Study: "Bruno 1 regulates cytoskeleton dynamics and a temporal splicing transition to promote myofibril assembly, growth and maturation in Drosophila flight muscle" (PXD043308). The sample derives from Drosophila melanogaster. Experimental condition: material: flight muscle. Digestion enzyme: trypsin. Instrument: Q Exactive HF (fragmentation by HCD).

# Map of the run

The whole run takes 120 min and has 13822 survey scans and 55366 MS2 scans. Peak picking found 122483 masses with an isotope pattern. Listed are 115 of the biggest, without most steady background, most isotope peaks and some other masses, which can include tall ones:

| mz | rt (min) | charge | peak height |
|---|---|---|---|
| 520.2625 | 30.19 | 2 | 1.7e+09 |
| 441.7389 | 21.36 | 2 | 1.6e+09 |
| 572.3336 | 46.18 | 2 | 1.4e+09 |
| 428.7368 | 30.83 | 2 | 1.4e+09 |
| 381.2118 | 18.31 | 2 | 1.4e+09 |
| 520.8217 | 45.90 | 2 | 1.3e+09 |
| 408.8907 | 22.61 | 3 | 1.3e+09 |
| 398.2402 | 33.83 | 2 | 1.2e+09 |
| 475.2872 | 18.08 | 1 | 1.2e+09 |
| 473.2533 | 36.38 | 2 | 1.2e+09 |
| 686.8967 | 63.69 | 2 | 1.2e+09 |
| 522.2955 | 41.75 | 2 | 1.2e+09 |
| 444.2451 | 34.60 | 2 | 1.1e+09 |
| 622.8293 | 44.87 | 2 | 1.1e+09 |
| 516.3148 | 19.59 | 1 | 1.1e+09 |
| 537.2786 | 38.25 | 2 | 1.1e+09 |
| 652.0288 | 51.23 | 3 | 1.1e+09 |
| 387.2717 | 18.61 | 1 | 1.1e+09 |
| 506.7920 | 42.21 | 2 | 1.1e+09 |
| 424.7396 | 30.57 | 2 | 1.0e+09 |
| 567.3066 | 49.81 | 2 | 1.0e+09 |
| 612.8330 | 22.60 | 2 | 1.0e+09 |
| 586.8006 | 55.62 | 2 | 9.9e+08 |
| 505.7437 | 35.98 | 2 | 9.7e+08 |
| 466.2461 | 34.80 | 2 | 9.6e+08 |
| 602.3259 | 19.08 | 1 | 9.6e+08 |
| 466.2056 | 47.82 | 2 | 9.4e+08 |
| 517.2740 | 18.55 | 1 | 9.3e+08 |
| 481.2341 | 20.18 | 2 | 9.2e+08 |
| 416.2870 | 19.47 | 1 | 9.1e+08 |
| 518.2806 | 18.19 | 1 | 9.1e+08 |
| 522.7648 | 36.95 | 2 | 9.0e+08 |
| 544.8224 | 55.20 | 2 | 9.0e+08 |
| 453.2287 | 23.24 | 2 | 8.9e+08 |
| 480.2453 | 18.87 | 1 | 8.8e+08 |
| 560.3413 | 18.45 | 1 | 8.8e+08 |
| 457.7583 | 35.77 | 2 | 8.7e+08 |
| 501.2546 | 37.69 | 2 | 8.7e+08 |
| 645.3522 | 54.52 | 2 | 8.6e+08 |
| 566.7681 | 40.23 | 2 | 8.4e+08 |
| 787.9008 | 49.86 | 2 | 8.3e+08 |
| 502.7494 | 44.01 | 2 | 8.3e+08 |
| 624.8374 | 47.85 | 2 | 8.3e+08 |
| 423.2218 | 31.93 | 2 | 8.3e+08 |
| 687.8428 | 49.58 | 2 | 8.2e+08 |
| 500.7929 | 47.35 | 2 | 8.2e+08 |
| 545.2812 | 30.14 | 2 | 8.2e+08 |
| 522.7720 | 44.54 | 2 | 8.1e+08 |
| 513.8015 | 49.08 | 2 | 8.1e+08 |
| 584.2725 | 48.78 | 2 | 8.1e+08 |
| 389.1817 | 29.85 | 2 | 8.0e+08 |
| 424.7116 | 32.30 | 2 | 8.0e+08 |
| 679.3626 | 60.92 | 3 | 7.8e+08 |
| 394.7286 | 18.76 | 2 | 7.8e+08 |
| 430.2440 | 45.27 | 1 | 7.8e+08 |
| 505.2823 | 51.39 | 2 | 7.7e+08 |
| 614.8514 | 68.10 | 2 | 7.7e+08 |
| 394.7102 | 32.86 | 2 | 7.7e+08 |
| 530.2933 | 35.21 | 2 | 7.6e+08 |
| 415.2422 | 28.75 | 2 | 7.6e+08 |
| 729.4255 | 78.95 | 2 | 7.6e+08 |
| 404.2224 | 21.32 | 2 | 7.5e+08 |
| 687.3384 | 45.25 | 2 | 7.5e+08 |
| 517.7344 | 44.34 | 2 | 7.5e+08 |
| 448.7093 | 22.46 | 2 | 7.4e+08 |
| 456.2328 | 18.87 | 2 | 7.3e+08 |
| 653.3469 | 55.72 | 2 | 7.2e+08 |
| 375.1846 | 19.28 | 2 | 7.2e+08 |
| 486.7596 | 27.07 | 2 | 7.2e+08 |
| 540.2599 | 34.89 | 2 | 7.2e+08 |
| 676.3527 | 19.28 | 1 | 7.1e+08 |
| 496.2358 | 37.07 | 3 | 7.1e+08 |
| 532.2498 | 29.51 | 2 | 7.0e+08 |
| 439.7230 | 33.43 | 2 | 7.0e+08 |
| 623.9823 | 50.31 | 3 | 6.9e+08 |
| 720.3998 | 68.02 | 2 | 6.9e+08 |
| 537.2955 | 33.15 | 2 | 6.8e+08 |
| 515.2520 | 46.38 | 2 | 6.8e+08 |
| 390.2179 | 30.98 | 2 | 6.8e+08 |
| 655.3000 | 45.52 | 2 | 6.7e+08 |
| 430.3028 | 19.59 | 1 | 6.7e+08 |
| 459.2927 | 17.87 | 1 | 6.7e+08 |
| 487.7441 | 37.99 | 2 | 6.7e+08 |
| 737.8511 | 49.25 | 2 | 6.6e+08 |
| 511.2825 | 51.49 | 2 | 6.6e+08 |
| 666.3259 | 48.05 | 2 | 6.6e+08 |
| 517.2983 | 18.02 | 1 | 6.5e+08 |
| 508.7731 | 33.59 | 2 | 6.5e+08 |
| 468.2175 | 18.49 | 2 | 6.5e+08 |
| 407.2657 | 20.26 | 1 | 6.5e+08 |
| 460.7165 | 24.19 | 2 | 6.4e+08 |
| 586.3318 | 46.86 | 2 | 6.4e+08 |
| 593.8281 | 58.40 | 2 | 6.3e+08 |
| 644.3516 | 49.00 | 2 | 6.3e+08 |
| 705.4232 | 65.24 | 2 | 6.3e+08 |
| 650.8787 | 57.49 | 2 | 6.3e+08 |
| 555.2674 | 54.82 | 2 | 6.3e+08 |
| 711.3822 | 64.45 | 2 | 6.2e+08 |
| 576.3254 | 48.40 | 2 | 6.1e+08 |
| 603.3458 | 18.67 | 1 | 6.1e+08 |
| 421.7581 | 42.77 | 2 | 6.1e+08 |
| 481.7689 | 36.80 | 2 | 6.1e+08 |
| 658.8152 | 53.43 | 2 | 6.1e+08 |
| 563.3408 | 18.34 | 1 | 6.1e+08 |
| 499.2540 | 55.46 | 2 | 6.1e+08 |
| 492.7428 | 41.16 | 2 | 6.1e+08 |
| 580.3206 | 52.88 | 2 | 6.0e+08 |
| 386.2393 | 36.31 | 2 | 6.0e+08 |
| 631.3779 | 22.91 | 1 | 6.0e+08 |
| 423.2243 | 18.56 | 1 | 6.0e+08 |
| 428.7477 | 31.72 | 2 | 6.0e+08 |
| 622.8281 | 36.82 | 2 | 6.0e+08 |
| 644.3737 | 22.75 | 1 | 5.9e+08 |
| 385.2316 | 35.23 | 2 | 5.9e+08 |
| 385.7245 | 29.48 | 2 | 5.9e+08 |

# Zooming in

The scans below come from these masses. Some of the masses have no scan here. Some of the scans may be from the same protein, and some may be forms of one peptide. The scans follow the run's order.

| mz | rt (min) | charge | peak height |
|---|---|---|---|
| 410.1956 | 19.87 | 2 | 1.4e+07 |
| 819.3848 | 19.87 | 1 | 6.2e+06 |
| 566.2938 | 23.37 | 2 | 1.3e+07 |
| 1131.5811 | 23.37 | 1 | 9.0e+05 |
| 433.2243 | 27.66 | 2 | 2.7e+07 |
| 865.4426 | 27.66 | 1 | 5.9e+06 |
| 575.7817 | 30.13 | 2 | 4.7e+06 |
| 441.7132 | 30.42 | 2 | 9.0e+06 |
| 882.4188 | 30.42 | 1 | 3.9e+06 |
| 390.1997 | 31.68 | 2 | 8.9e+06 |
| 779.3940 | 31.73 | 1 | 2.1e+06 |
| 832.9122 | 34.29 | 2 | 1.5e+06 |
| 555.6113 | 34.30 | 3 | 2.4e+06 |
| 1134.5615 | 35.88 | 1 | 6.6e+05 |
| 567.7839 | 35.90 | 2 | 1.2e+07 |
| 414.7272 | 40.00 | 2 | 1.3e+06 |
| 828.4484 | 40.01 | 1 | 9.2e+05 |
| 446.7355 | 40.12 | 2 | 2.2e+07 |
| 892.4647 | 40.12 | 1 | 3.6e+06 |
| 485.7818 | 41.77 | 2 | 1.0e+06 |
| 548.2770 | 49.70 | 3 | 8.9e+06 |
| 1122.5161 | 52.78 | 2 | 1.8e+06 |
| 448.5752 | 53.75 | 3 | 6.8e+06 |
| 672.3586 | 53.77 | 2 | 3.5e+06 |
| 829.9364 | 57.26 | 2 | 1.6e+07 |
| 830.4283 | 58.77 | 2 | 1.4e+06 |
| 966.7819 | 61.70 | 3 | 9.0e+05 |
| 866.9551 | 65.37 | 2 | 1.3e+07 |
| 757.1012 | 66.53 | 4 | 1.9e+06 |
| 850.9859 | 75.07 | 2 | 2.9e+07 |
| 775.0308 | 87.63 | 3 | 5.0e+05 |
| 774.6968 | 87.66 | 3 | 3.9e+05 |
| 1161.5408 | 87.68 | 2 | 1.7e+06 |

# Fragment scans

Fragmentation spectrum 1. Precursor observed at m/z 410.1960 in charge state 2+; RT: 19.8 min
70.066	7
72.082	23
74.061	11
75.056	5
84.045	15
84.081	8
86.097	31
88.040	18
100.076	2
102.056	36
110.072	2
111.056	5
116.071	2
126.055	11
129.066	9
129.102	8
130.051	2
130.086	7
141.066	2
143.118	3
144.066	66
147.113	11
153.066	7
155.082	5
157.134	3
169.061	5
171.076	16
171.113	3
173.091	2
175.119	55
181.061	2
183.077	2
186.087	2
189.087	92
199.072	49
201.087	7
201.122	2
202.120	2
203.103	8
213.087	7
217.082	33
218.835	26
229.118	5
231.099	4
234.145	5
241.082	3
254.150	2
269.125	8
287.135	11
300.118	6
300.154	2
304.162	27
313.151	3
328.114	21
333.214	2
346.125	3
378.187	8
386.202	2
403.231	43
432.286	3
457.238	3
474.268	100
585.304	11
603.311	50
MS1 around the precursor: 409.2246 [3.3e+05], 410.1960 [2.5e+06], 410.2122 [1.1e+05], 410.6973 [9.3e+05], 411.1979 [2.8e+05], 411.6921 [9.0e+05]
Assigned peaks: 175.119 (y1 +R), 304.162 (y2 +E), 403.231 (y3 +V), 474.268 (y4 +A), 603.311 (y5 +E), 217.082 (b2 +DT), 346.125 (b3 +E), 287.135 (y2-17), 386.202 (y3-17), 457.238 (y4-17), 585.304 (y5-18), 199.072 (b2-18), 328.114 (b3-18), 88.040 (a1), 189.087 (a2), 143.118 (internal-AV-28), 171.113 (internal-AV), 173.091 (internal-EA-28), 183.077 (internal-EA-18), 201.087 (internal-EA), 201.122 (internal-VE-28), 203.103 (internal-TE-28), 213.087 (internal-TE-18), 229.118 (internal-VE), 231.099 (internal-TE), 300.154 (internal-EAV), 72.082 (immonium V), 74.061 (immonium T), 84.045 (immonium E-18), 102.056 (immonium E)
Assignment: DTEAVER (0.98)

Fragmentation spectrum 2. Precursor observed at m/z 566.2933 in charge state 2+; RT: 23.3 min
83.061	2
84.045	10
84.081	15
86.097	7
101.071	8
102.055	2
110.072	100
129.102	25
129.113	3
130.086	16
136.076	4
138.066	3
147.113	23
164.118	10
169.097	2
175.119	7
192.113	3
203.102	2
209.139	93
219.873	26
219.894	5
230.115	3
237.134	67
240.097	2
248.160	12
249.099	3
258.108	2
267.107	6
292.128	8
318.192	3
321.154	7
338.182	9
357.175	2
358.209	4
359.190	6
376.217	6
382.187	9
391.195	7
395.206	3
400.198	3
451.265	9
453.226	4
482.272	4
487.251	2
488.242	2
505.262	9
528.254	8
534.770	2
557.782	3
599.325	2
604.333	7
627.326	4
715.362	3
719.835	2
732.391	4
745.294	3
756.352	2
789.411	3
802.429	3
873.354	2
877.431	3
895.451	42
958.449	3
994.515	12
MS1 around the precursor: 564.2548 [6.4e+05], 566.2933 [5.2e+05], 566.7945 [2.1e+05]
Assigned peaks: 147.113 (y1 +K), 248.160 (y2 +T), 376.217 (y3 +Q), 505.262 (y4 +E), 604.333 (y5 +V), 732.391 (y6 +Q), 895.451 (y7 +Y), 994.515 (y8 +V), 237.134 (b2 +HV), 400.198 (b3 +Y), 528.254 (b4 +Q), 627.326 (b5 +V), 129.102 (y1-18), 130.086 (y1-17), 358.209 (y3-18), 359.190 (y3-17), 487.251 (y4-18), 488.242 (y4-17), 715.362 (y6-17), 877.431 (y7-18), 382.187 (b3-18), 209.139 (a2), 557.782 (precursor-17(2+)), 230.115 (internal-QT), 240.097 (internal-EQ-18), 258.108 (internal-EQ), 292.128 (internal-YQ), 357.175 (internal-QVE), 391.195 (internal-VYQ), 84.045 (immonium E-18), 84.081 (immonium K-17), 101.071 (immonium Q), 102.055 (immonium E), 110.072 (immonium H), 136.076 (immonium Y)
Assignment: HVYQVEQTK (0.99)

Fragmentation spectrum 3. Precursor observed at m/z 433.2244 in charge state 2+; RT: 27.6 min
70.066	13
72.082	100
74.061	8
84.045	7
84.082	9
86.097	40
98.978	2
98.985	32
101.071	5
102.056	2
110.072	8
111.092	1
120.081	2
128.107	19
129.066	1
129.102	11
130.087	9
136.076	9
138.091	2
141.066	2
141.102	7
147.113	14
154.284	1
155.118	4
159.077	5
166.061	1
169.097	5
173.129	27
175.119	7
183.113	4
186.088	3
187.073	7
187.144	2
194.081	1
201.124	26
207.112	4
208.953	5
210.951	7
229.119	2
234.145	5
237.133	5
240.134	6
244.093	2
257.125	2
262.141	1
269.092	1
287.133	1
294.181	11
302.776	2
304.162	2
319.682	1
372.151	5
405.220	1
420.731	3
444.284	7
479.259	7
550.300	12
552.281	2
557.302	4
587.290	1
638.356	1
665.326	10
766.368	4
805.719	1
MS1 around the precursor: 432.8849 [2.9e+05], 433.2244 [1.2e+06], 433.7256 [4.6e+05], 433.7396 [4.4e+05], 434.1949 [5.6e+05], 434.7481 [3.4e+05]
Assigned peaks: 147.113 (y1 +K), 294.181 (y2 +F), 479.259 (y4 +GQ), 240.134 (y4(2+)), 550.300 (y5 +A), 665.326 (y6 +D), 766.368 (y7 +T), 201.124 (b2 +VT), 129.102 (y1-18), 130.087 (y1-17), 183.113 (b2-18), 173.129 (a2), 129.066 (internal-AG), 159.077 (internal-DA-28), 186.088 (internal-GQ), 187.073 (internal-DA), 244.093 (internal-DAG), 257.125 (internal-AGQ), 372.151 (internal-DAGQ), 72.082 (immonium V), 74.061 (immonium T), 84.045 (immonium Q-17), 84.082 (immonium K-17), 101.071 (immonium Q), 120.081 (immonium F)
Assignment: VTDAGQFK (0.99)

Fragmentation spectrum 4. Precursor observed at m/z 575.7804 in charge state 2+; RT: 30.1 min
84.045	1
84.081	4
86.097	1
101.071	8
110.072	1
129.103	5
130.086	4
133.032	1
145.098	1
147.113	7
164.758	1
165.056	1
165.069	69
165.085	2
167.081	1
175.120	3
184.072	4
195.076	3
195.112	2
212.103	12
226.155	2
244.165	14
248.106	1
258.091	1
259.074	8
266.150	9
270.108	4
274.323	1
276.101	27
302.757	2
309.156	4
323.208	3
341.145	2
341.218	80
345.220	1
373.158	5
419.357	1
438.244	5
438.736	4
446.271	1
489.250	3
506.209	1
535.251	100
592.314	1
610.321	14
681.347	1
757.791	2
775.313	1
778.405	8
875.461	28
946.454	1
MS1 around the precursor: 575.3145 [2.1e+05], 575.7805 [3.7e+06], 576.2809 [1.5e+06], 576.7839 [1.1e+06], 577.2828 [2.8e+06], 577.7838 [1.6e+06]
Assigned peaks: 147.113 (y1 +K), 244.165 (y2 +P), 341.218 (y3 +P), 610.321 (y6 +PGD), 778.405 (y8 +PA), 875.461 (y9 +P), 276.101 (b2 +M[Oxidation]Q), 373.158 (b3 +P), 129.103 (y1-18), 130.086 (y1-17), 226.155 (y2-18), 323.208 (y3-18), 592.314 (y6-18), 212.103 (b2-64), 258.091 (b2-18), 259.074 (b2-17), 309.156 (b3-64), 248.106 (a2), 195.112 (internal-PP), 266.150 (internal-PPA), 270.108 (internal-PGD), 341.145 (internal-APGD), 535.251 (internal-PPAPGD), 84.045 (immonium Q-17), 84.081 (immonium K-17), 101.071 (immonium Q)
Assignment: M[Oxidation]QPPAPGDPPK (0.99)

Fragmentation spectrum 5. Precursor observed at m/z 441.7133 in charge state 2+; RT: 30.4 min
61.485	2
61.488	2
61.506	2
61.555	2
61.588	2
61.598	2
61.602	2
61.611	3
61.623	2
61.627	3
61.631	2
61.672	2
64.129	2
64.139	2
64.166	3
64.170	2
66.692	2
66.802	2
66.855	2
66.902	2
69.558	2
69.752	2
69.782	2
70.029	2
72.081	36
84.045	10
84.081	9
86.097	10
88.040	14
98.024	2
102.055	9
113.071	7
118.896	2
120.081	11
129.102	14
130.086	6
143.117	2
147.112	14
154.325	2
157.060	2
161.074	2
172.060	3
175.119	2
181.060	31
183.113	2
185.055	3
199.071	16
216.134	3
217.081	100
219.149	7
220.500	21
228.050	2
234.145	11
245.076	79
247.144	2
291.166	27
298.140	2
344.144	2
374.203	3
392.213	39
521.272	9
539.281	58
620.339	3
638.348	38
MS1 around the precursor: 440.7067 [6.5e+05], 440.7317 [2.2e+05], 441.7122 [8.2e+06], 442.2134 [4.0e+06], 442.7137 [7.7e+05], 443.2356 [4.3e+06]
Assigned peaks: 147.112 (y1 +K), 234.145 (y2 +S), 291.166 (y3 +G), 392.213 (y4 +T), 539.281 (y5 +F), 638.348 (y6 +V), 245.076 (b2 +DE), 344.144 (b3 +V), 129.102 (y1-18), 130.086 (y1-17), 216.134 (y2-18), 374.203 (y4-18), 521.272 (y5-18), 620.339 (y6-18), 88.040 (a1), 217.081 (a2), 219.149 (internal-VF-28), 247.144 (internal-VF), 72.081 (immonium V), 84.045 (immonium E-18), 84.081 (immonium K-17), 102.055 (immonium E), 120.081 (immonium F)
Assignment: DEVFTGSK (0.99)

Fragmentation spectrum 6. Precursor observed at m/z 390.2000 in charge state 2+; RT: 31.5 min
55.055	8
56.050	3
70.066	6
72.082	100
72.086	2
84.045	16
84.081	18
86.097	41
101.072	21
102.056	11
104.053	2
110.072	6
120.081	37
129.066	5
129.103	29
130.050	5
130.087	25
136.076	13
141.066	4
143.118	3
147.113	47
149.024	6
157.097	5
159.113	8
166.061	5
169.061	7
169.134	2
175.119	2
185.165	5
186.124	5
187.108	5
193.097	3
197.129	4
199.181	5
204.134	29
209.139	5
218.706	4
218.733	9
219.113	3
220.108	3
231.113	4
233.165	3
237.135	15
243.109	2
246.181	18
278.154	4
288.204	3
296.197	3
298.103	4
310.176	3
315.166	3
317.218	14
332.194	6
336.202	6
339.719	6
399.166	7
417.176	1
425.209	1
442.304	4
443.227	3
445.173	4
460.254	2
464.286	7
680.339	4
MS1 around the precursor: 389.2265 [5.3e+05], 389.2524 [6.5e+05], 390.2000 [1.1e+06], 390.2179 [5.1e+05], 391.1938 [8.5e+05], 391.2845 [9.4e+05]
Assigned peaks: 147.113 (y1 +K), 246.181 (y2 +V), 317.218 (y3 +A), 464.286 (y4 +F), 129.103 (y1-18), 130.087 (y1-17), 169.061 (b2-18), 298.103 (b3-18), 445.173 (b4-18), 102.056 (a1), 219.113 (internal-FA), 72.082 (immonium V), 84.045 (immonium E-18), 84.081 (immonium K-17), 120.081 (immonium F)
Assignment: EGEFAVK (0.98)

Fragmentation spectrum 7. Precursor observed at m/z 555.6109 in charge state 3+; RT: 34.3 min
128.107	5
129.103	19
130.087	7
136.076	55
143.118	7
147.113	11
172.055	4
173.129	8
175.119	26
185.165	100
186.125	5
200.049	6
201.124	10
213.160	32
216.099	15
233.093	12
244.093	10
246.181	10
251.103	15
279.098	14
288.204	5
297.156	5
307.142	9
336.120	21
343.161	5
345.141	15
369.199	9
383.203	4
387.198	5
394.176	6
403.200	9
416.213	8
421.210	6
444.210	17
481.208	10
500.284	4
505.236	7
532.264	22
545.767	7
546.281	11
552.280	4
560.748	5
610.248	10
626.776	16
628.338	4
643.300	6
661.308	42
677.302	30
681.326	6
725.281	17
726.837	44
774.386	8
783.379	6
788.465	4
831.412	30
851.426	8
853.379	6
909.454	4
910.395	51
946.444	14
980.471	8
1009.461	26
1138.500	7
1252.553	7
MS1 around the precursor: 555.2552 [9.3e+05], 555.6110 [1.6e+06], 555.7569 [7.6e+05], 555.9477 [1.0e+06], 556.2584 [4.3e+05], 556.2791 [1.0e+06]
Assigned peaks: 147.113 (y1 +K), 307.142 (y2 +C[Carbamidomethyl]), 394.176 (y3 +S), 481.208 (y4 +S), 610.248 (y5 +E), 725.281 (y6 +D), 853.379 (y7 +K), 910.395 (y8 +G), 1009.461 (y9 +V), 505.236 (y9(2+)), 1138.500 (y10 +E), 1252.553 (y11 +N), 626.776 (y11(2+)), 677.302 (y12(2+) +T), 726.837 (y13(2+) +V), 783.379 (y14(2+) +I), 213.160 (b2 +VI), 129.103 (y1-18), 130.087 (y1-17), 560.748 (y10-18(2+)), 185.165 (a2), 173.129 (internal-VT-28), 186.125 (internal-GK), 201.124 (internal-VT), 216.099 (internal-TN), 244.093 (internal-NE), 343.161 (internal-NEV), 345.141 (internal-TNE), 444.210 (internal-VTNE)
Assignment: VIVTNEVGKDESSC[Carbamidomethyl]K (0.99)
Likely also present: YDGIEYGHR (2+, m/z 555.26): 175.119 (y1), 279.098 (b2), 336.120 (b3), 369.199 (y3), 532.264 (y4), 661.308 (y5), 774.386 (y6), 831.412 (y7), 946.444 (y8)

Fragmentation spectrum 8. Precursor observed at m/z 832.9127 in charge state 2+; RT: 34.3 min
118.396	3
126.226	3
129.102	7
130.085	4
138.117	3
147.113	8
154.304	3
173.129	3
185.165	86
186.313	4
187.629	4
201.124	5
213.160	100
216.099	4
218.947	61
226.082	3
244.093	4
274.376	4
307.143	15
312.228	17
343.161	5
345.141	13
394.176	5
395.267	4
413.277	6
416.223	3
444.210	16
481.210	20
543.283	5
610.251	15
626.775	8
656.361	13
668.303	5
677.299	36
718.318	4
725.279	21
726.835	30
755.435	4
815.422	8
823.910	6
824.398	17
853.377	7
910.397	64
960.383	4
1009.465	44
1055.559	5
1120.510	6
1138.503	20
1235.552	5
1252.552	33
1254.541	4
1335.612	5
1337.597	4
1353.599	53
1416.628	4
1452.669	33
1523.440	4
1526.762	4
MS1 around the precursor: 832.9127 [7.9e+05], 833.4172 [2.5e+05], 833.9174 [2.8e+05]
The same neutral mass as scan 7, in a different charge state and at about the same time. The peaks in common include that scan's y7, y8, y9, y10, y11, y11(2+), y12(2+) and y13(2+).
Assigned peaks: 147.113 (y1 +K), 307.143 (y2 +C[Carbamidomethyl]), 394.176 (y3 +S), 481.210 (y4 +S), 610.251 (y5 +E), 725.279 (y6 +D), 853.377 (y7 +K), 910.397 (y8 +G), 1009.465 (y9 +V), 1138.503 (y10 +E), 1252.552 (y11 +N), 626.775 (y11(2+)), 1353.599 (y12 +T), 677.299 (y12(2+)), 1452.669 (y13 +V), 726.835 (y13(2+)), 213.160 (b2 +VI), 312.228 (b3 +V), 413.277 (b4 +T), 656.361 (b6 +NE), 755.435 (b7 +V), 1055.559 (b10 +GKD), 129.102 (y1-18), 130.085 (y1-17), 1120.510 (y10-18), 668.303 (y12-18(2+)), 718.318 (y13-17(2+)), 395.267 (b4-18), 185.165 (a2), 823.910 (precursor-18(2+)), 824.398 (precursor-17(2+)), 173.129 (internal-VT-28), 201.124 (internal-VT), 216.099 (internal-TN), 226.082 (internal-NE-18), 244.093 (internal-NE), 343.161 (internal-NEV), 345.141 (internal-TNE), 444.210 (internal-VTNE)
Assignment: VIVTNEVGKDESSC[Carbamidomethyl]K (0.99)

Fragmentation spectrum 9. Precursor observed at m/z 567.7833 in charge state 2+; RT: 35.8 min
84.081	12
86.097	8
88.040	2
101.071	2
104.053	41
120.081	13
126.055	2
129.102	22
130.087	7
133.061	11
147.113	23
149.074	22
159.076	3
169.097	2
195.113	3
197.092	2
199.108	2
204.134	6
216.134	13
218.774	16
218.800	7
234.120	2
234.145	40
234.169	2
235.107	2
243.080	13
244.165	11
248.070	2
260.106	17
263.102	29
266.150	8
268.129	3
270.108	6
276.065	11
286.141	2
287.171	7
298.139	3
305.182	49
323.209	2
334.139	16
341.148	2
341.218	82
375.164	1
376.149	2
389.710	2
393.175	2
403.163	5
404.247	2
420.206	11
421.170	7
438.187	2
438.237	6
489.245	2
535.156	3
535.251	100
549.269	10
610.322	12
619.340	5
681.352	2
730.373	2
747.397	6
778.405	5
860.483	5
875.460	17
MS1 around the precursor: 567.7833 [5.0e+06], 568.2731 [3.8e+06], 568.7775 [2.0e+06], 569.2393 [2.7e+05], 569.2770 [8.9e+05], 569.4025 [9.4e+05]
Compared with scan 4, this peptide measures about 15.99 Da lighter. Shared peaks include that scan's y1, y2, y3, y6, y8 and y9. Moved by the same mass: that scan's b2 to 260.106.
Assigned peaks: 147.113 (y1 +K), 244.165 (y2 +P), 341.218 (y3 +P), 610.322 (y6 +PGD), 681.352 (y7 +A), 778.405 (y8 +P), 389.710 (y8(2+)), 875.460 (y9 +P), 438.237 (y9(2+)), 260.106 (b2 +MQ), 129.102 (y1-18), 130.087 (y1-17), 323.209 (y3-18), 243.080 (b2-17), 266.150 (internal-PPA), 270.108 (internal-PGD), 341.148 (internal-APGD), 535.251 (internal-PPAPGD), 84.081 (immonium K-17), 88.040 (immonium D), 101.071 (immonium Q), 104.053 (immonium M)
Assignment: MQPPAPGDPPK (0.99)
Likely also present: DC[Carbamidomethyl]LQNTSIGK (2+, m/z 568.27): 204.134 (y2), 276.065 (b2), 404.247 (y4), 619.340 (y6), 747.397 (y7), 860.483 (y8)

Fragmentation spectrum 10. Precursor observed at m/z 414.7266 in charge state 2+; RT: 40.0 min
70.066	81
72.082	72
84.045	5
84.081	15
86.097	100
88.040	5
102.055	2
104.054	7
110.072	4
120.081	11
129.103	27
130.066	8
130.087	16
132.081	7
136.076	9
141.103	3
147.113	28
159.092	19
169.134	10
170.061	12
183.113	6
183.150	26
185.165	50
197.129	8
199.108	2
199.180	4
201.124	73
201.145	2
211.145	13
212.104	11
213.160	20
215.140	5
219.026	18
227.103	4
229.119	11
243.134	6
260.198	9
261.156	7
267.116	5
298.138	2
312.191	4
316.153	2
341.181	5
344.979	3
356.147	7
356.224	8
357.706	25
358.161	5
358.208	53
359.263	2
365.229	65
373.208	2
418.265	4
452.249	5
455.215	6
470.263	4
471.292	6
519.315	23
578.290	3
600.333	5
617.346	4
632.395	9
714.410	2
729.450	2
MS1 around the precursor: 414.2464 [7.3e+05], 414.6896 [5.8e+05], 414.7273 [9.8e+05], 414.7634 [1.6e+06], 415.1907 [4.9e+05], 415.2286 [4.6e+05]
Assigned peaks: 147.113 (y1 +K), 261.156 (y2 +N), 358.208 (y3 +P), 471.292 (y4 +I), 600.333 (y5 +E), 229.119 (b2 +DL), 358.161 (b3 +E), 129.103 (y1-18), 130.087 (y1-17), 341.181 (y3-17), 88.040 (a1), 201.124 (a2), 183.150 (internal-IP-28), 211.145 (internal-IP), 212.104 (internal-PN), 215.140 (internal-LE-28), 243.134 (internal-LE), 70.066 (immonium P), 84.045 (immonium E-18), 84.081 (immonium K-17), 86.097 (immonium L/I), 102.055 (immonium E)
Assignment: DLEIPNK (0.99)
Likely also present: VPLTSALK (2+, m/z 414.76): 197.129 (b2), 260.198 (y2), 418.265 (y4), 519.315 (y5), 632.395 (y6), 729.450 (y7)

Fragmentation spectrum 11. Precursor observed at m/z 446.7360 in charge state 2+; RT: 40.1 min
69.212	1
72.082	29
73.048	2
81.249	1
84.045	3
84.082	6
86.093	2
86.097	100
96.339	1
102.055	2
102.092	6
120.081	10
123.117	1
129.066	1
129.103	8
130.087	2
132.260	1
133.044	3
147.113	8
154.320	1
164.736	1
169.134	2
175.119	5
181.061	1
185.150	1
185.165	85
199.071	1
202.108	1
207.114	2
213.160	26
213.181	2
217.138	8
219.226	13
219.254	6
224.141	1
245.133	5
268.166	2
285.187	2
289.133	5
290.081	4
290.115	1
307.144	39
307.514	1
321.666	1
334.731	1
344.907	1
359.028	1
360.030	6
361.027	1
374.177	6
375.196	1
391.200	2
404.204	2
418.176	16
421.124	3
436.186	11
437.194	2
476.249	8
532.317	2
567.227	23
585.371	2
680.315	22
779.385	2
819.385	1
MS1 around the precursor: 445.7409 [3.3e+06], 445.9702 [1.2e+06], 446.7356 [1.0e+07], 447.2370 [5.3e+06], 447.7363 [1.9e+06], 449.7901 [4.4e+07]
Assigned peaks: 147.113 (y1 +K), 307.144 (y2 +C[Carbamidomethyl]), 436.186 (y3 +E), 567.227 (y4 +M), 680.315 (y5 +I), 779.385 (y6 +V), 213.160 (b2 +LV), 129.103 (y1-18), 130.087 (y1-17), 289.133 (y2-18), 290.115 (y2-17), 418.176 (y3-18), 185.165 (a2), 217.138 (internal-IM-28), 245.133 (internal-IM), 290.081 (internal-EC[Carbamidomethyl]), 374.177 (internal-IME), 421.124 (internal-MEC[Carbamidomethyl]), 72.082 (immonium V), 84.045 (immonium E-18), 84.082 (immonium K-17), 86.097 (immonium L/I), 102.055 (immonium E), 133.044 (immonium C(cam))
Assignment: LVIMEC[Carbamidomethyl]K (0.99)

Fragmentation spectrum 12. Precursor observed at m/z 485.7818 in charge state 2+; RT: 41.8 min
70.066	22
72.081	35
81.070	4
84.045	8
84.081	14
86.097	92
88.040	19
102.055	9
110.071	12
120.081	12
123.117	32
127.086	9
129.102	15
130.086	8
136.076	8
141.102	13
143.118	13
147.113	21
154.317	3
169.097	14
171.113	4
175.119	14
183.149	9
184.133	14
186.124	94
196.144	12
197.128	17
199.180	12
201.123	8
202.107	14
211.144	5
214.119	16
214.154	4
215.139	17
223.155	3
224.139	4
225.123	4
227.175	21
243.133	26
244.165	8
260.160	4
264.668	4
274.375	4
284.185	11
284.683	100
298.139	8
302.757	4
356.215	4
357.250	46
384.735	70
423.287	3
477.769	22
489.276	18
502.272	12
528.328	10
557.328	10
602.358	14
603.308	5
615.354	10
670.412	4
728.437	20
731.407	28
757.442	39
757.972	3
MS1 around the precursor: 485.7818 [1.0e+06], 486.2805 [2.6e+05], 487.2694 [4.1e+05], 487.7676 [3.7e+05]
Assigned peaks: 147.113 (y1 +K), 357.250 (y3 +PI), 557.328 (y5 +AE), 670.412 (y6 +L), 757.442 (y7 +S), 214.119 (b2 +NV), 129.102 (y1-18), 130.086 (y1-17), 186.124 (a2), 298.139 (internal-AEP), 70.066 (immonium P), 72.081 (immonium V), 84.045 (immonium E-18), 84.081 (immonium K-17), 86.097 (immonium L/I), 102.055 (immonium E)
Assignment: NVSLAEPIK (0.80); alternatively none of these (0.20)

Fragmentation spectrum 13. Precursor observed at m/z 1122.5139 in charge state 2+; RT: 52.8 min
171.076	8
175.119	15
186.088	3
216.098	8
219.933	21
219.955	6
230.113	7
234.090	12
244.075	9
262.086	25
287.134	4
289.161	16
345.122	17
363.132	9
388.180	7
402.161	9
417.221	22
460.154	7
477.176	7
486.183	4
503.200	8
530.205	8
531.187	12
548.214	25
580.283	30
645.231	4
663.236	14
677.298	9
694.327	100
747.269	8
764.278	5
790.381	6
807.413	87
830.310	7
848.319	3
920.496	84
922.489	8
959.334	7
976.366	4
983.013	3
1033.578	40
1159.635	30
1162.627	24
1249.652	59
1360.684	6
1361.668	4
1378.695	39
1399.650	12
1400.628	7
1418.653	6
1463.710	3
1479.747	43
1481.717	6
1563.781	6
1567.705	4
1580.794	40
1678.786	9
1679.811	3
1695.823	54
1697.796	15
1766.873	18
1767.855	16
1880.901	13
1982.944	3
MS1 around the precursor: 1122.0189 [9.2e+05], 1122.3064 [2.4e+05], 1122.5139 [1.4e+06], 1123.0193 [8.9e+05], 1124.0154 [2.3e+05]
Assigned peaks: 175.119 (y1 +R), 289.161 (y2 +N), 417.221 (y3 +Q), 580.283 (y4 +Y), 694.327 (y5 +N), 807.413 (y6 +I), 920.496 (y7 +I), 1033.578 (y8 +I), 1162.627 (y9 +E), 1249.652 (y10 +S), 1378.695 (y11 +E), 1479.747 (y12 +T), 1580.794 (y13 +T), 1695.823 (y14 +D), 1766.873 (y15 +A), 1880.901 (y16 +N), 262.086 (b2 +C[Carbamidomethyl]T), 363.132 (b3 +T), 477.176 (b4 +N), 548.214 (b5 +A), 663.236 (b6 +D), 677.298 (y5-17), 790.381 (y6-17), 1360.684 (y11-18), 1361.668 (y11-17), 1678.786 (y14-17), 244.075 (b2-18), 345.122 (b3-18), 460.154 (b4-17), 530.205 (b5-18), 531.187 (b5-17), 645.231 (b6-18), 747.269 (b7-17), 976.366 (b9-18), 234.090 (a2), 186.088 (internal-NA), 216.098 (internal-TN), 287.134 (internal-TNA), 388.180 (internal-TTNA), 402.161 (internal-TNAD)
Assignment: C[Carbamidomethyl]TTNADTTESEIIINYQNR via the M+1 peak (0.99)

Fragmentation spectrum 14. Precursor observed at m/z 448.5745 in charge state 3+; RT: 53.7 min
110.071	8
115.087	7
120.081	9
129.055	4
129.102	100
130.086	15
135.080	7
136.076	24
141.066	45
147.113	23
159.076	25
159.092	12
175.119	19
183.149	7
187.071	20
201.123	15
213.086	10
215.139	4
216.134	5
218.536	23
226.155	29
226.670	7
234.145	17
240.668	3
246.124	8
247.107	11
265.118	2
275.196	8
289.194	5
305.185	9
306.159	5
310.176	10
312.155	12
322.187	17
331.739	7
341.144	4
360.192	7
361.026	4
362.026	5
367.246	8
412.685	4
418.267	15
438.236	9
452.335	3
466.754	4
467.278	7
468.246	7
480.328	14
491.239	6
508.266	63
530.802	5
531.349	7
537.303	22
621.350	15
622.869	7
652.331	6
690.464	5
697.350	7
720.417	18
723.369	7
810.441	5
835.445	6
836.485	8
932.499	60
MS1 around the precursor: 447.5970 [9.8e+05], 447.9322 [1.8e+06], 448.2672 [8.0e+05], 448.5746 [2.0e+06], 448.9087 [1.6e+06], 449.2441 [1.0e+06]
Assigned peaks: 175.119 (y1 +R), 322.187 (y2 +F), 508.266 (y3 +W), 621.350 (y4 +I), 720.417 (y5 +V), 835.445 (y6 +D), 932.499 (y7 +P), 466.754 (y7(2+)), 530.802 (y8(2+) +K), 187.071 (b2 +AD), 723.369 (b7), 491.239 (y3-17), 246.124 (y3-17(2+)), 159.076 (a2), 312.155 (internal-PDV), 438.236 (internal-DPKP), 537.303 (internal-PKPDV), 120.081 (immonium F), 159.092 (immonium W)
Assignment: ADPKPDVIWFR (0.99)

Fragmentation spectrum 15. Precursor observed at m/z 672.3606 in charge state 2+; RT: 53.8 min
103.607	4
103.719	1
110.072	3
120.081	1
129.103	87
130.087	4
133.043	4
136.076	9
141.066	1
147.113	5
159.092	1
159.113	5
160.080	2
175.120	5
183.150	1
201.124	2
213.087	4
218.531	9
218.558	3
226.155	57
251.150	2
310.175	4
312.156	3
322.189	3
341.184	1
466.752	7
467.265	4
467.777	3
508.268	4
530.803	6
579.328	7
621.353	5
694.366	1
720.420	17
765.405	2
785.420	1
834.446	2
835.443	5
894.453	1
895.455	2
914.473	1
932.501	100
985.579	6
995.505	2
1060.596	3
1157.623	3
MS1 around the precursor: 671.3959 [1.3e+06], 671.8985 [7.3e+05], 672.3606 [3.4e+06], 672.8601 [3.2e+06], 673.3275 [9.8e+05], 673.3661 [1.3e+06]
Same neutral mass as scan 14, in a different charge state and at about the same time. Recurring here: scan 14's y2, y3, y4, y5, y6, y7, y7(2+) and y8(2+).
Assigned peaks: 175.120 (y1 +R), 322.189 (y2 +F), 508.268 (y3 +W), 621.353 (y4 +I), 720.420 (y5 +V), 835.443 (y6 +D), 932.501 (y7 +P), 466.752 (y7(2+)), 1060.596 (y8 +K), 530.803 (y8(2+)), 579.328 (y9(2+) +P), 213.087 (internal-DP), 226.155 (internal-PK), 312.156 (internal-PDV), 341.184 (internal-DPK), 120.081 (immonium F), 159.092 (immonium W)
Assignment: ADPKPDVIWFR (0.99)

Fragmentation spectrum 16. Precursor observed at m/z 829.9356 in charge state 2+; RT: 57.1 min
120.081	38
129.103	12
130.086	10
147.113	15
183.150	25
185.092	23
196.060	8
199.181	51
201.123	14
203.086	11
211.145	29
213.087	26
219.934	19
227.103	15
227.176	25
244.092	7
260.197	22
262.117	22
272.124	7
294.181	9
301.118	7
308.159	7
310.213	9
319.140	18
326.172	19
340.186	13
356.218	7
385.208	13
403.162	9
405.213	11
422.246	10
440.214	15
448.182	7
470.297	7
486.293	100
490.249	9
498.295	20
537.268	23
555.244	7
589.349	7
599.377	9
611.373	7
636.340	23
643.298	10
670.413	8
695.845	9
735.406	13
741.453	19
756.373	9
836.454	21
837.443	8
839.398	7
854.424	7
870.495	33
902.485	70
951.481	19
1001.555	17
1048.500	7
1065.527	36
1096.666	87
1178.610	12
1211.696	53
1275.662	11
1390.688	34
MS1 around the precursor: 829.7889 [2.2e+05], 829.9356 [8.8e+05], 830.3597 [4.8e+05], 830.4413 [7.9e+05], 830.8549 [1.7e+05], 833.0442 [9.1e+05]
Assigned peaks: 147.113 (y1 +K), 260.197 (y2 +I), 589.349 (y5 +SIE), 902.485 (y8 +PSE), 1001.555 (y9 +V), 1211.696 (y11 +PI), 262.117 (b2 +FN), 319.140 (b3 +G), 448.182 (b4 +E), 129.103 (y1-18), 130.086 (y1-17), 310.213 (internal-PIV), 340.186 (internal-EPI), 356.218 (internal-IEI), 643.298 (internal-PSESIE), 120.081 (immonium F)
Assignment: FNGEPIVPSESIEIK (0.99)

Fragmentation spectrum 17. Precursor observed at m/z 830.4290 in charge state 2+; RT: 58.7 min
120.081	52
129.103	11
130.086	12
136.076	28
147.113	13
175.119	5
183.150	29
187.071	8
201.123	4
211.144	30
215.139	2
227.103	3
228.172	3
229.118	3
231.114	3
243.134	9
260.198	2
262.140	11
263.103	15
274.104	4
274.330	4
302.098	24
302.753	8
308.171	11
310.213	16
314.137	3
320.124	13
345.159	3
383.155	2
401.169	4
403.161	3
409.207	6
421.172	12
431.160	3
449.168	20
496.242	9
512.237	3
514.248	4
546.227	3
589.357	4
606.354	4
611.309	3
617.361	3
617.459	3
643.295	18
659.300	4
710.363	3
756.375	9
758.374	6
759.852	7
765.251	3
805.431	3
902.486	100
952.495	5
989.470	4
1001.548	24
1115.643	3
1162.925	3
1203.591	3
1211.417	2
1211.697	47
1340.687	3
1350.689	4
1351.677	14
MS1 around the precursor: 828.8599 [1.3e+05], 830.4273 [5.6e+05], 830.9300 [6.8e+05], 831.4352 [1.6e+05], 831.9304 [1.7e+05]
Relative to scan 16, the neutral mass is about 0.99 Da heavier. The peaks in common include that scan's y1, y2, y5, y8, y9 and y11. Moved by the same mass: that scan's b2 to 263.103, b3 to 320.124, b4 to 449.168.
Assigned peaks: 147.113 (y1 +K), 260.198 (y2 +I), 589.357 (y5 +SIE), 805.431 (y7 +SE), 902.486 (y8 +P), 1001.548 (y9 +V), 1211.697 (y11 +PI), 606.354 (y11(2+)), 263.103 (b2 +FN[Deamidated]), 320.124 (b3 +G), 449.168 (b4 +E), 546.227 (b5 +P), 659.300 (b6 +I), 758.374 (b7 +V), 129.103 (y1-18), 130.086 (y1-17), 431.160 (b4-18), 421.172 (a4), 183.150 (internal-PI-28), 187.071 (internal-GE), 201.123 (internal-SI), 211.144 (internal-PI), 215.139 (internal-IE-28), 227.103 (internal-EP), 243.134 (internal-IE), 302.098 (internal-N[Deamidated]GE), 310.213 (internal-PIV), 314.137 (internal-PSE), 401.169 (internal-PSES), 643.295 (internal-PSESIE), 120.081 (immonium F)
Assignment: FN[Deamidated]GEPIVPSESIEIK (0.98)

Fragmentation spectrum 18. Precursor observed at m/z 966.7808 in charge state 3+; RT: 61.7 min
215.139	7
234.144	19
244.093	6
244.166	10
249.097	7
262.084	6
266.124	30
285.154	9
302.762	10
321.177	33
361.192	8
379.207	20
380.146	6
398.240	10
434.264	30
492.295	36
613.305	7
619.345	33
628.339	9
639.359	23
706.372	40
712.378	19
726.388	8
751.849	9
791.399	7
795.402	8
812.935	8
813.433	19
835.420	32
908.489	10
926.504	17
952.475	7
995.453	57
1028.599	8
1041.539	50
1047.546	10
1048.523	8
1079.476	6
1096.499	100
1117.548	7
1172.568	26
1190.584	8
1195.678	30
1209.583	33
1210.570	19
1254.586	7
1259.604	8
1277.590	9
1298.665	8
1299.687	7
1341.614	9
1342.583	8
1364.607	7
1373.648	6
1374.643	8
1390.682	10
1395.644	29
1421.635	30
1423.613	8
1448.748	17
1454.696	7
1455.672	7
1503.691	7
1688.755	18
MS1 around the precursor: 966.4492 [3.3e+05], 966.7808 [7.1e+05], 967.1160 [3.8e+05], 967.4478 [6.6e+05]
Assigned peaks: 234.144 (y2 +SK), 321.177 (y3 +S), 434.264 (y4 +L), 619.345 (y6 +GQ), 706.372 (y7 +S), 835.420 (y8 +E), 995.453 (y9 +C[Carbamidomethyl]), 1096.499 (y10 +T), 1209.583 (y11 +I), 1395.644 (y13 +GE), 266.124 (b2 +HQ), 379.207 (b3 +L), 492.295 (b4 +I), 639.359 (b5 +F), 726.388 (b6 +S), 813.433 (b7 +S), 926.504 (b8 +L), 1041.539 (b9 +D), 1172.568 (b10 +M), 1259.604 (b11 +S), 1373.648 (b12 +N), 751.849 (b13(2+) +E), 1688.755 (b15 +GE), 1079.476 (y10-17), 249.097 (b2-17), 361.192 (b3-18), 795.402 (b7-18), 908.489 (b8-18), 215.139 (internal-IT), 244.093 (internal-NE), 262.084 (internal-TC[Carbamidomethyl]), 1374.643 (b12 M+1)
Assignment: HQLIFSSLDMSNEGEITC[Carbamidomethyl]ESGQLSSK via the M+1 peak (0.99)

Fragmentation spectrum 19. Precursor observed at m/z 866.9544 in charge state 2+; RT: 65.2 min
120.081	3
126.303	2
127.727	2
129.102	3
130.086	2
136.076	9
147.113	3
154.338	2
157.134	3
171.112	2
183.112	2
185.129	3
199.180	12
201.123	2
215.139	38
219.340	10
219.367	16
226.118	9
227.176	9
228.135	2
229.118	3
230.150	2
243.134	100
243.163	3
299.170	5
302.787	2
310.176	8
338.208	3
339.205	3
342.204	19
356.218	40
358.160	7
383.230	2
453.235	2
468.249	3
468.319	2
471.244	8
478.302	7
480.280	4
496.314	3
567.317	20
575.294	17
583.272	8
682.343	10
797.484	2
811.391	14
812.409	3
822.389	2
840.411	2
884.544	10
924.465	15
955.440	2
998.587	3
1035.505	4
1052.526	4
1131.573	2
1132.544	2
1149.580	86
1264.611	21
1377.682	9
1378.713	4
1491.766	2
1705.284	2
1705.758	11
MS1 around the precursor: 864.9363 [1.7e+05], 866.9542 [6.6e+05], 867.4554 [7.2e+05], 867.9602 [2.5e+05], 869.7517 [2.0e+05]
Assigned peaks: 147.113 (y1 +K), 310.176 (y2 +Y), 480.280 (y4 +GL), 567.317 (y5 +S), 682.343 (y6 +D), 811.391 (y7 +E), 924.465 (y8 +L), 1052.526 (y9 +Q), 1149.580 (y10 +P), 575.294 (y10(2+)), 1264.611 (y11 +D), 1377.682 (y12 +L), 243.134 (b2 +LE), 356.218 (b3 +L), 129.102 (y1-18), 130.086 (y1-17), 1035.505 (y9-17), 1131.573 (y10-18), 1132.544 (y10-17), 338.208 (b3-18), 215.139 (a2), 171.112 (internal-GL), 199.180 (internal-LL-28), 201.123 (internal-LD-28), 226.118 (internal-PQ), 227.176 (internal-LL), 229.118 (internal-LD), 339.205 (internal-PQL), 342.204 (internal-LLD), 358.160 (internal-LED), 468.249 (internal-PQLE), 471.244 (internal-ELLD), 583.272 (internal-PQLED), 136.076 (immonium Y)
Assignment: LELLDPQLEDSGLYK (0.99)

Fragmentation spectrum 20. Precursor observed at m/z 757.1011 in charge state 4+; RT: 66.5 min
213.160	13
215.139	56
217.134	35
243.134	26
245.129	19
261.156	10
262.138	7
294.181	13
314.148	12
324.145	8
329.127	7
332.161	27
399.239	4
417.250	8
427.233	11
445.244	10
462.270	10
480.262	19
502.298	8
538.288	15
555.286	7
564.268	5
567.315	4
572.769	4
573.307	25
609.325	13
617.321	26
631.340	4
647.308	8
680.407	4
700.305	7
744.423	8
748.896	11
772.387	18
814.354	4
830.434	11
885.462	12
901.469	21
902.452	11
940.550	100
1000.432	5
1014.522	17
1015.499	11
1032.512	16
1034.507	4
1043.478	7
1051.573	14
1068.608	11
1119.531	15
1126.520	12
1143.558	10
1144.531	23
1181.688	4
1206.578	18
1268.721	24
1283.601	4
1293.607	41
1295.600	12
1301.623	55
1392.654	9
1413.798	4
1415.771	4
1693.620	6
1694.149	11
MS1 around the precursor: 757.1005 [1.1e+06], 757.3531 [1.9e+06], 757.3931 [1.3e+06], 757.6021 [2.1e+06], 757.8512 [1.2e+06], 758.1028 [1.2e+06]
Assigned peaks: 294.181 (y2 +FK), 480.262 (y3 +W), 617.321 (y4 +H), 830.434 (y6 +NV), 901.469 (y7 +A), 1032.512 (y8 +M), 1206.578 (y10 +SS), 1293.607 (y11 +S), 647.308 (y11(2+)), 243.134 (b2 +LE), 1043.478 (b9), 1144.531 (b10 +T), 572.769 (b10(2+)), 1126.520 (b10-18), 215.139 (a2)
Assignment: LEGFTQHETTLEC[Carbamidomethyl]SVSSSMANVHWFK (0.99)
Likely also present: VLGTEELYAYLDK (2+, m/z 757.40): 213.160 (b2), 262.138 (y2), 538.288 (y4), 609.325 (y5), 772.387 (y6), 1014.522 (y8), 1143.558 (y9), 1301.623 (y11)

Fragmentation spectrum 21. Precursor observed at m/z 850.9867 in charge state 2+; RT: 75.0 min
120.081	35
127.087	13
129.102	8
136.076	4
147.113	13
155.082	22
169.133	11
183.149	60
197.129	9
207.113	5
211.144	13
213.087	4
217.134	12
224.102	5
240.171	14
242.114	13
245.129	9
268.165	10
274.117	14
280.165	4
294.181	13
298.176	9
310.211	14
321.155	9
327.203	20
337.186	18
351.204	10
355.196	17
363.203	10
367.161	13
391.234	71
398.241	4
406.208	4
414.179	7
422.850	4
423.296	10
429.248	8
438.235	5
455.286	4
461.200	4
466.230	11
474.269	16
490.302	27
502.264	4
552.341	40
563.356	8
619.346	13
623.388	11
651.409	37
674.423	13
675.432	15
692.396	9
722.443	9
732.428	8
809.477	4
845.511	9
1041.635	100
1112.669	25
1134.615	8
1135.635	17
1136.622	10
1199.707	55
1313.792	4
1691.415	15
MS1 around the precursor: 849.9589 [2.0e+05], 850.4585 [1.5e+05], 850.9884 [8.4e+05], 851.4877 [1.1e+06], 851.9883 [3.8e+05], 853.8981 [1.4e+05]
Assigned peaks: 147.113 (y1 +K), 294.181 (y2 +F), 391.234 (y3 +P), 490.302 (y4 +V), 619.346 (y5 +E), 732.428 (y6 +L), 845.511 (y7 +L), 1041.635 (y9 +PV), 1112.669 (y10 +A), 1199.707 (y11 +S), 502.264 (b5), 129.102 (y1-18), 274.117 (b3-18), 207.113 (a2), 474.269 (a5), 224.102 (internal-SGP-18), 242.114 (internal-SGP), 268.165 (internal-GPI), 280.165 (internal-PIS-18), 298.176 (internal-PIS), 310.211 (internal-PVL), 355.196 (internal-SGPI), 423.296 (internal-PVLL), 455.286 (internal-VLLE), 552.341 (internal-PVLLE), 651.409 (internal-PVLLEV), 120.081 (immonium F)
Assignment: FSGPISAPVLLEVPFK (0.99)

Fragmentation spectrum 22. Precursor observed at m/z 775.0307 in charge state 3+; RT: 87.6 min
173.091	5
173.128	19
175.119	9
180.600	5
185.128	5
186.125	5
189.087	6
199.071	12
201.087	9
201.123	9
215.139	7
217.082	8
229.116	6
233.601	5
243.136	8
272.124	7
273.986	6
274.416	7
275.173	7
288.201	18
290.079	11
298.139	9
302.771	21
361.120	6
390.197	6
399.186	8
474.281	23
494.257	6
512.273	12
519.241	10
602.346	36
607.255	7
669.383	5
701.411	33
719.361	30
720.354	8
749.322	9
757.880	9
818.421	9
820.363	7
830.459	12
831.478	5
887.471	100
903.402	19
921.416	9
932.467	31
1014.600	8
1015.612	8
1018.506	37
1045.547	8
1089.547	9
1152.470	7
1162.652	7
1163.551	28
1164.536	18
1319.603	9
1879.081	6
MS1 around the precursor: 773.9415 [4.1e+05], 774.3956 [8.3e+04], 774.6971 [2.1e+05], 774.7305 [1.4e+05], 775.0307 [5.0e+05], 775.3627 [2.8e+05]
Assigned peaks: 175.119 (y1 +R), 288.201 (y2 +L), 474.281 (y3 +W), 602.346 (y4 +Q), 701.411 (y5 +V), 830.459 (y6 +E), 887.471 (y7 +G), 1018.506 (y8 +M), 1089.547 (y9 +A), 1319.603 (y11 +DD), 217.082 (b2 +DT), 199.071 (b2-18), 298.139 (b3-18), 399.186 (b4-18), 512.273 (b5-18), 189.087 (a2), 173.128 (internal-TV-28), 185.128 (internal-LA), 201.123 (internal-TV), 215.139 (internal-TL), 229.116 (internal-ID), 243.136 (internal-EI), 290.079 (internal-C[Carbamidomethyl]E), 361.120 (internal-AC[Carbamidomethyl]E)
Assignment: DTVTLAC[Carbamidomethyl]EIDDAMGEVQWLR via the M+1 peak (0.99)

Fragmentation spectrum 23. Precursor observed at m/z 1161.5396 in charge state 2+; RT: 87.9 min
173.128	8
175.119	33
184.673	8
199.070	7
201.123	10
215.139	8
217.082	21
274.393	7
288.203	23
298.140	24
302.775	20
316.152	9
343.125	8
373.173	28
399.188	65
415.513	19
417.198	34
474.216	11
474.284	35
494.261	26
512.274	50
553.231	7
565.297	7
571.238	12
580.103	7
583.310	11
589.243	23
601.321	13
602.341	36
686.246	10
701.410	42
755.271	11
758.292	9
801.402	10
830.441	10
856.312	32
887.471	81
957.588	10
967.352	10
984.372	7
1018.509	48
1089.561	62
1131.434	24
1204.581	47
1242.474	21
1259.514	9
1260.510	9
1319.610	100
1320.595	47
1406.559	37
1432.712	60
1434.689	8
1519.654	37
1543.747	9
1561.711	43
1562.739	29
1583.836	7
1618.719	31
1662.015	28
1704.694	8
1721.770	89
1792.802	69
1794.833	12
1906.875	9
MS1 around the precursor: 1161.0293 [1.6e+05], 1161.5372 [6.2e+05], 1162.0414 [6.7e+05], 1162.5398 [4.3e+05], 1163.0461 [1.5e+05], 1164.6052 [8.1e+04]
Assigned peaks: 175.119 (y1 +R), 288.203 (y2 +L), 474.284 (y3 +W), 602.341 (y4 +Q), 701.410 (y5 +V), 887.471 (y7 +GE), 1018.509 (y8 +M), 1089.561 (y9 +A), 1204.581 (y10 +D), 1319.610 (y11 +D), 1721.770 (y14 +C[Carbamidomethyl]EI), 1792.802 (y15 +A), 217.082 (b2 +DT), 316.152 (b3 +V), 417.198 (b4 +T), 601.321 (b6 +LA), 199.070 (b2-18), 298.140 (b3-18), 399.188 (b4-18), 512.274 (b5-18), 583.310 (b6-18), 173.128 (internal-TV-28), 201.123 (internal-TV), 215.139 (internal-TL)
Assignment: DTVTLAC[Carbamidomethyl]EIDDAMGEVQWLR (0.99)

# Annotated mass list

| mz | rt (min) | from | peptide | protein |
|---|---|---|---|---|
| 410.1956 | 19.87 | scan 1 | DTEAVER | Bent, isoform I (L0MN91) |
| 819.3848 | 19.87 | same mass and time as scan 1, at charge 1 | DTEAVER | Bent, isoform I (L0MN91) |
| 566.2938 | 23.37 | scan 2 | HVYQVEQTK | Bent, isoform I (L0MN91) |
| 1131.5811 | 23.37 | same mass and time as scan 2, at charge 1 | HVYQVEQTK | Bent, isoform I (L0MN91) |
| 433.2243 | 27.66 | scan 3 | VTDAGQFK | Bent, isoform I (L0MN91) |
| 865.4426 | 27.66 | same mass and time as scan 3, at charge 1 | VTDAGQFK | Bent, isoform I (L0MN91) |
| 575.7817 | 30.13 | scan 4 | M[Oxidation]QPPAPGDPPK | Bent, isoform I (L0MN91) |
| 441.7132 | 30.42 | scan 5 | DEVFTGSK | Bent, isoform I (L0MN91) |
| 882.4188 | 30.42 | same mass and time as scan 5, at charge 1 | DEVFTGSK | Bent, isoform I (L0MN91) |
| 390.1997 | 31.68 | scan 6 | EGEFAVK | Bent, isoform I (L0MN91) |
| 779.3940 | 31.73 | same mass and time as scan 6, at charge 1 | EGEFAVK | Bent, isoform I (L0MN91) |
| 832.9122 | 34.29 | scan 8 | VIVTNEVGKDESSC[Carbamidomethyl]K | Bent, isoform I (L0MN91) |
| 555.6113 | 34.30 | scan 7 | VIVTNEVGKDESSC[Carbamidomethyl]K | Bent, isoform I (L0MN91) |
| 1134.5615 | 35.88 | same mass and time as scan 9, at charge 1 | MQPPAPGDPPK | Bent, isoform I (L0MN91) |
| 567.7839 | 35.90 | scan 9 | MQPPAPGDPPK | Bent, isoform I (L0MN91) |
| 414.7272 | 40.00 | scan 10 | DLEIPNK | Bent, isoform I (L0MN91) |
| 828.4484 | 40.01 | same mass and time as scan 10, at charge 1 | DLEIPNK | Bent, isoform I (L0MN91) |
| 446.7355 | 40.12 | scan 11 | LVIMEC[Carbamidomethyl]K | Bent, isoform I (L0MN91) |
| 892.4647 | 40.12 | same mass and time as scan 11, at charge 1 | LVIMEC[Carbamidomethyl]K | Bent, isoform I (L0MN91) |
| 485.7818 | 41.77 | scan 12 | NVSLAEPIK (uncertain) | Bent, isoform I (L0MN91), if the peptide is right |
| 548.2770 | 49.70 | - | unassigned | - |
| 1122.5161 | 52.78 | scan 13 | C[Carbamidomethyl]TTNADTTESEIIINYQNR via the M+1 peak | Bent, isoform I (L0MN91) |
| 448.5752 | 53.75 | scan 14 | ADPKPDVIWFR | Bent, isoform I (L0MN91) |
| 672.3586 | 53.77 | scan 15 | ADPKPDVIWFR | Bent, isoform I (L0MN91) |
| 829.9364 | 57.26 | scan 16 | FNGEPIVPSESIEIK | Bent, isoform I (L0MN91) |
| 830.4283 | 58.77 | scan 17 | FN[Deamidated]GEPIVPSESIEIK | Bent, isoform I (L0MN91) |
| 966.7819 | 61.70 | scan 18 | HQLIFSSLDMSNEGEITC[Carbamidomethyl]ESGQLSSK via the M+1 peak | Bent, isoform I (L0MN91) |
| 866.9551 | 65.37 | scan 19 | LELLDPQLEDSGLYK | Bent, isoform I (L0MN91) |
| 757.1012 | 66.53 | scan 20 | LEGFTQHETTLEC[Carbamidomethyl]SVSSSMANVHWFK | Bent, isoform I (L0MN91) |
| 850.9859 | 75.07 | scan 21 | FSGPISAPVLLEVPFK | Bent, isoform I (L0MN91) |
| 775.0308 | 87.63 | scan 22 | DTVTLAC[Carbamidomethyl]EIDDAMGEVQWLR via the M+1 peak | Bent, isoform I (L0MN91) |
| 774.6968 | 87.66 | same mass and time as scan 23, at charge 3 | DTVTLAC[Carbamidomethyl]EIDDAMGEVQWLR | Bent, isoform I (L0MN91) |
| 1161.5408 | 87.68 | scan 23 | DTVTLAC[Carbamidomethyl]EIDDAMGEVQWLR | Bent, isoform I (L0MN91) |

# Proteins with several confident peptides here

- Scans 1, 2, 3, 4, 5, 6, 7, 8, 9, 10, 11, 13, 14, 15, 16, 17, 18, 19, 20, 21, 22 and 23: 17 peptides of Bent, isoform I (bt, L0MN91). These scans cover residues 562-568, 571-581, 607-621, 689-704, 822-836, 1163-1169, 1333-1343, 1610-1617, 1674-1699, 1773-1792, 1821-1847, 1854-1860, 1880-1894, 1901-1926 and 1946-1961 of its 8866 residues. Scan 12 may belong here too.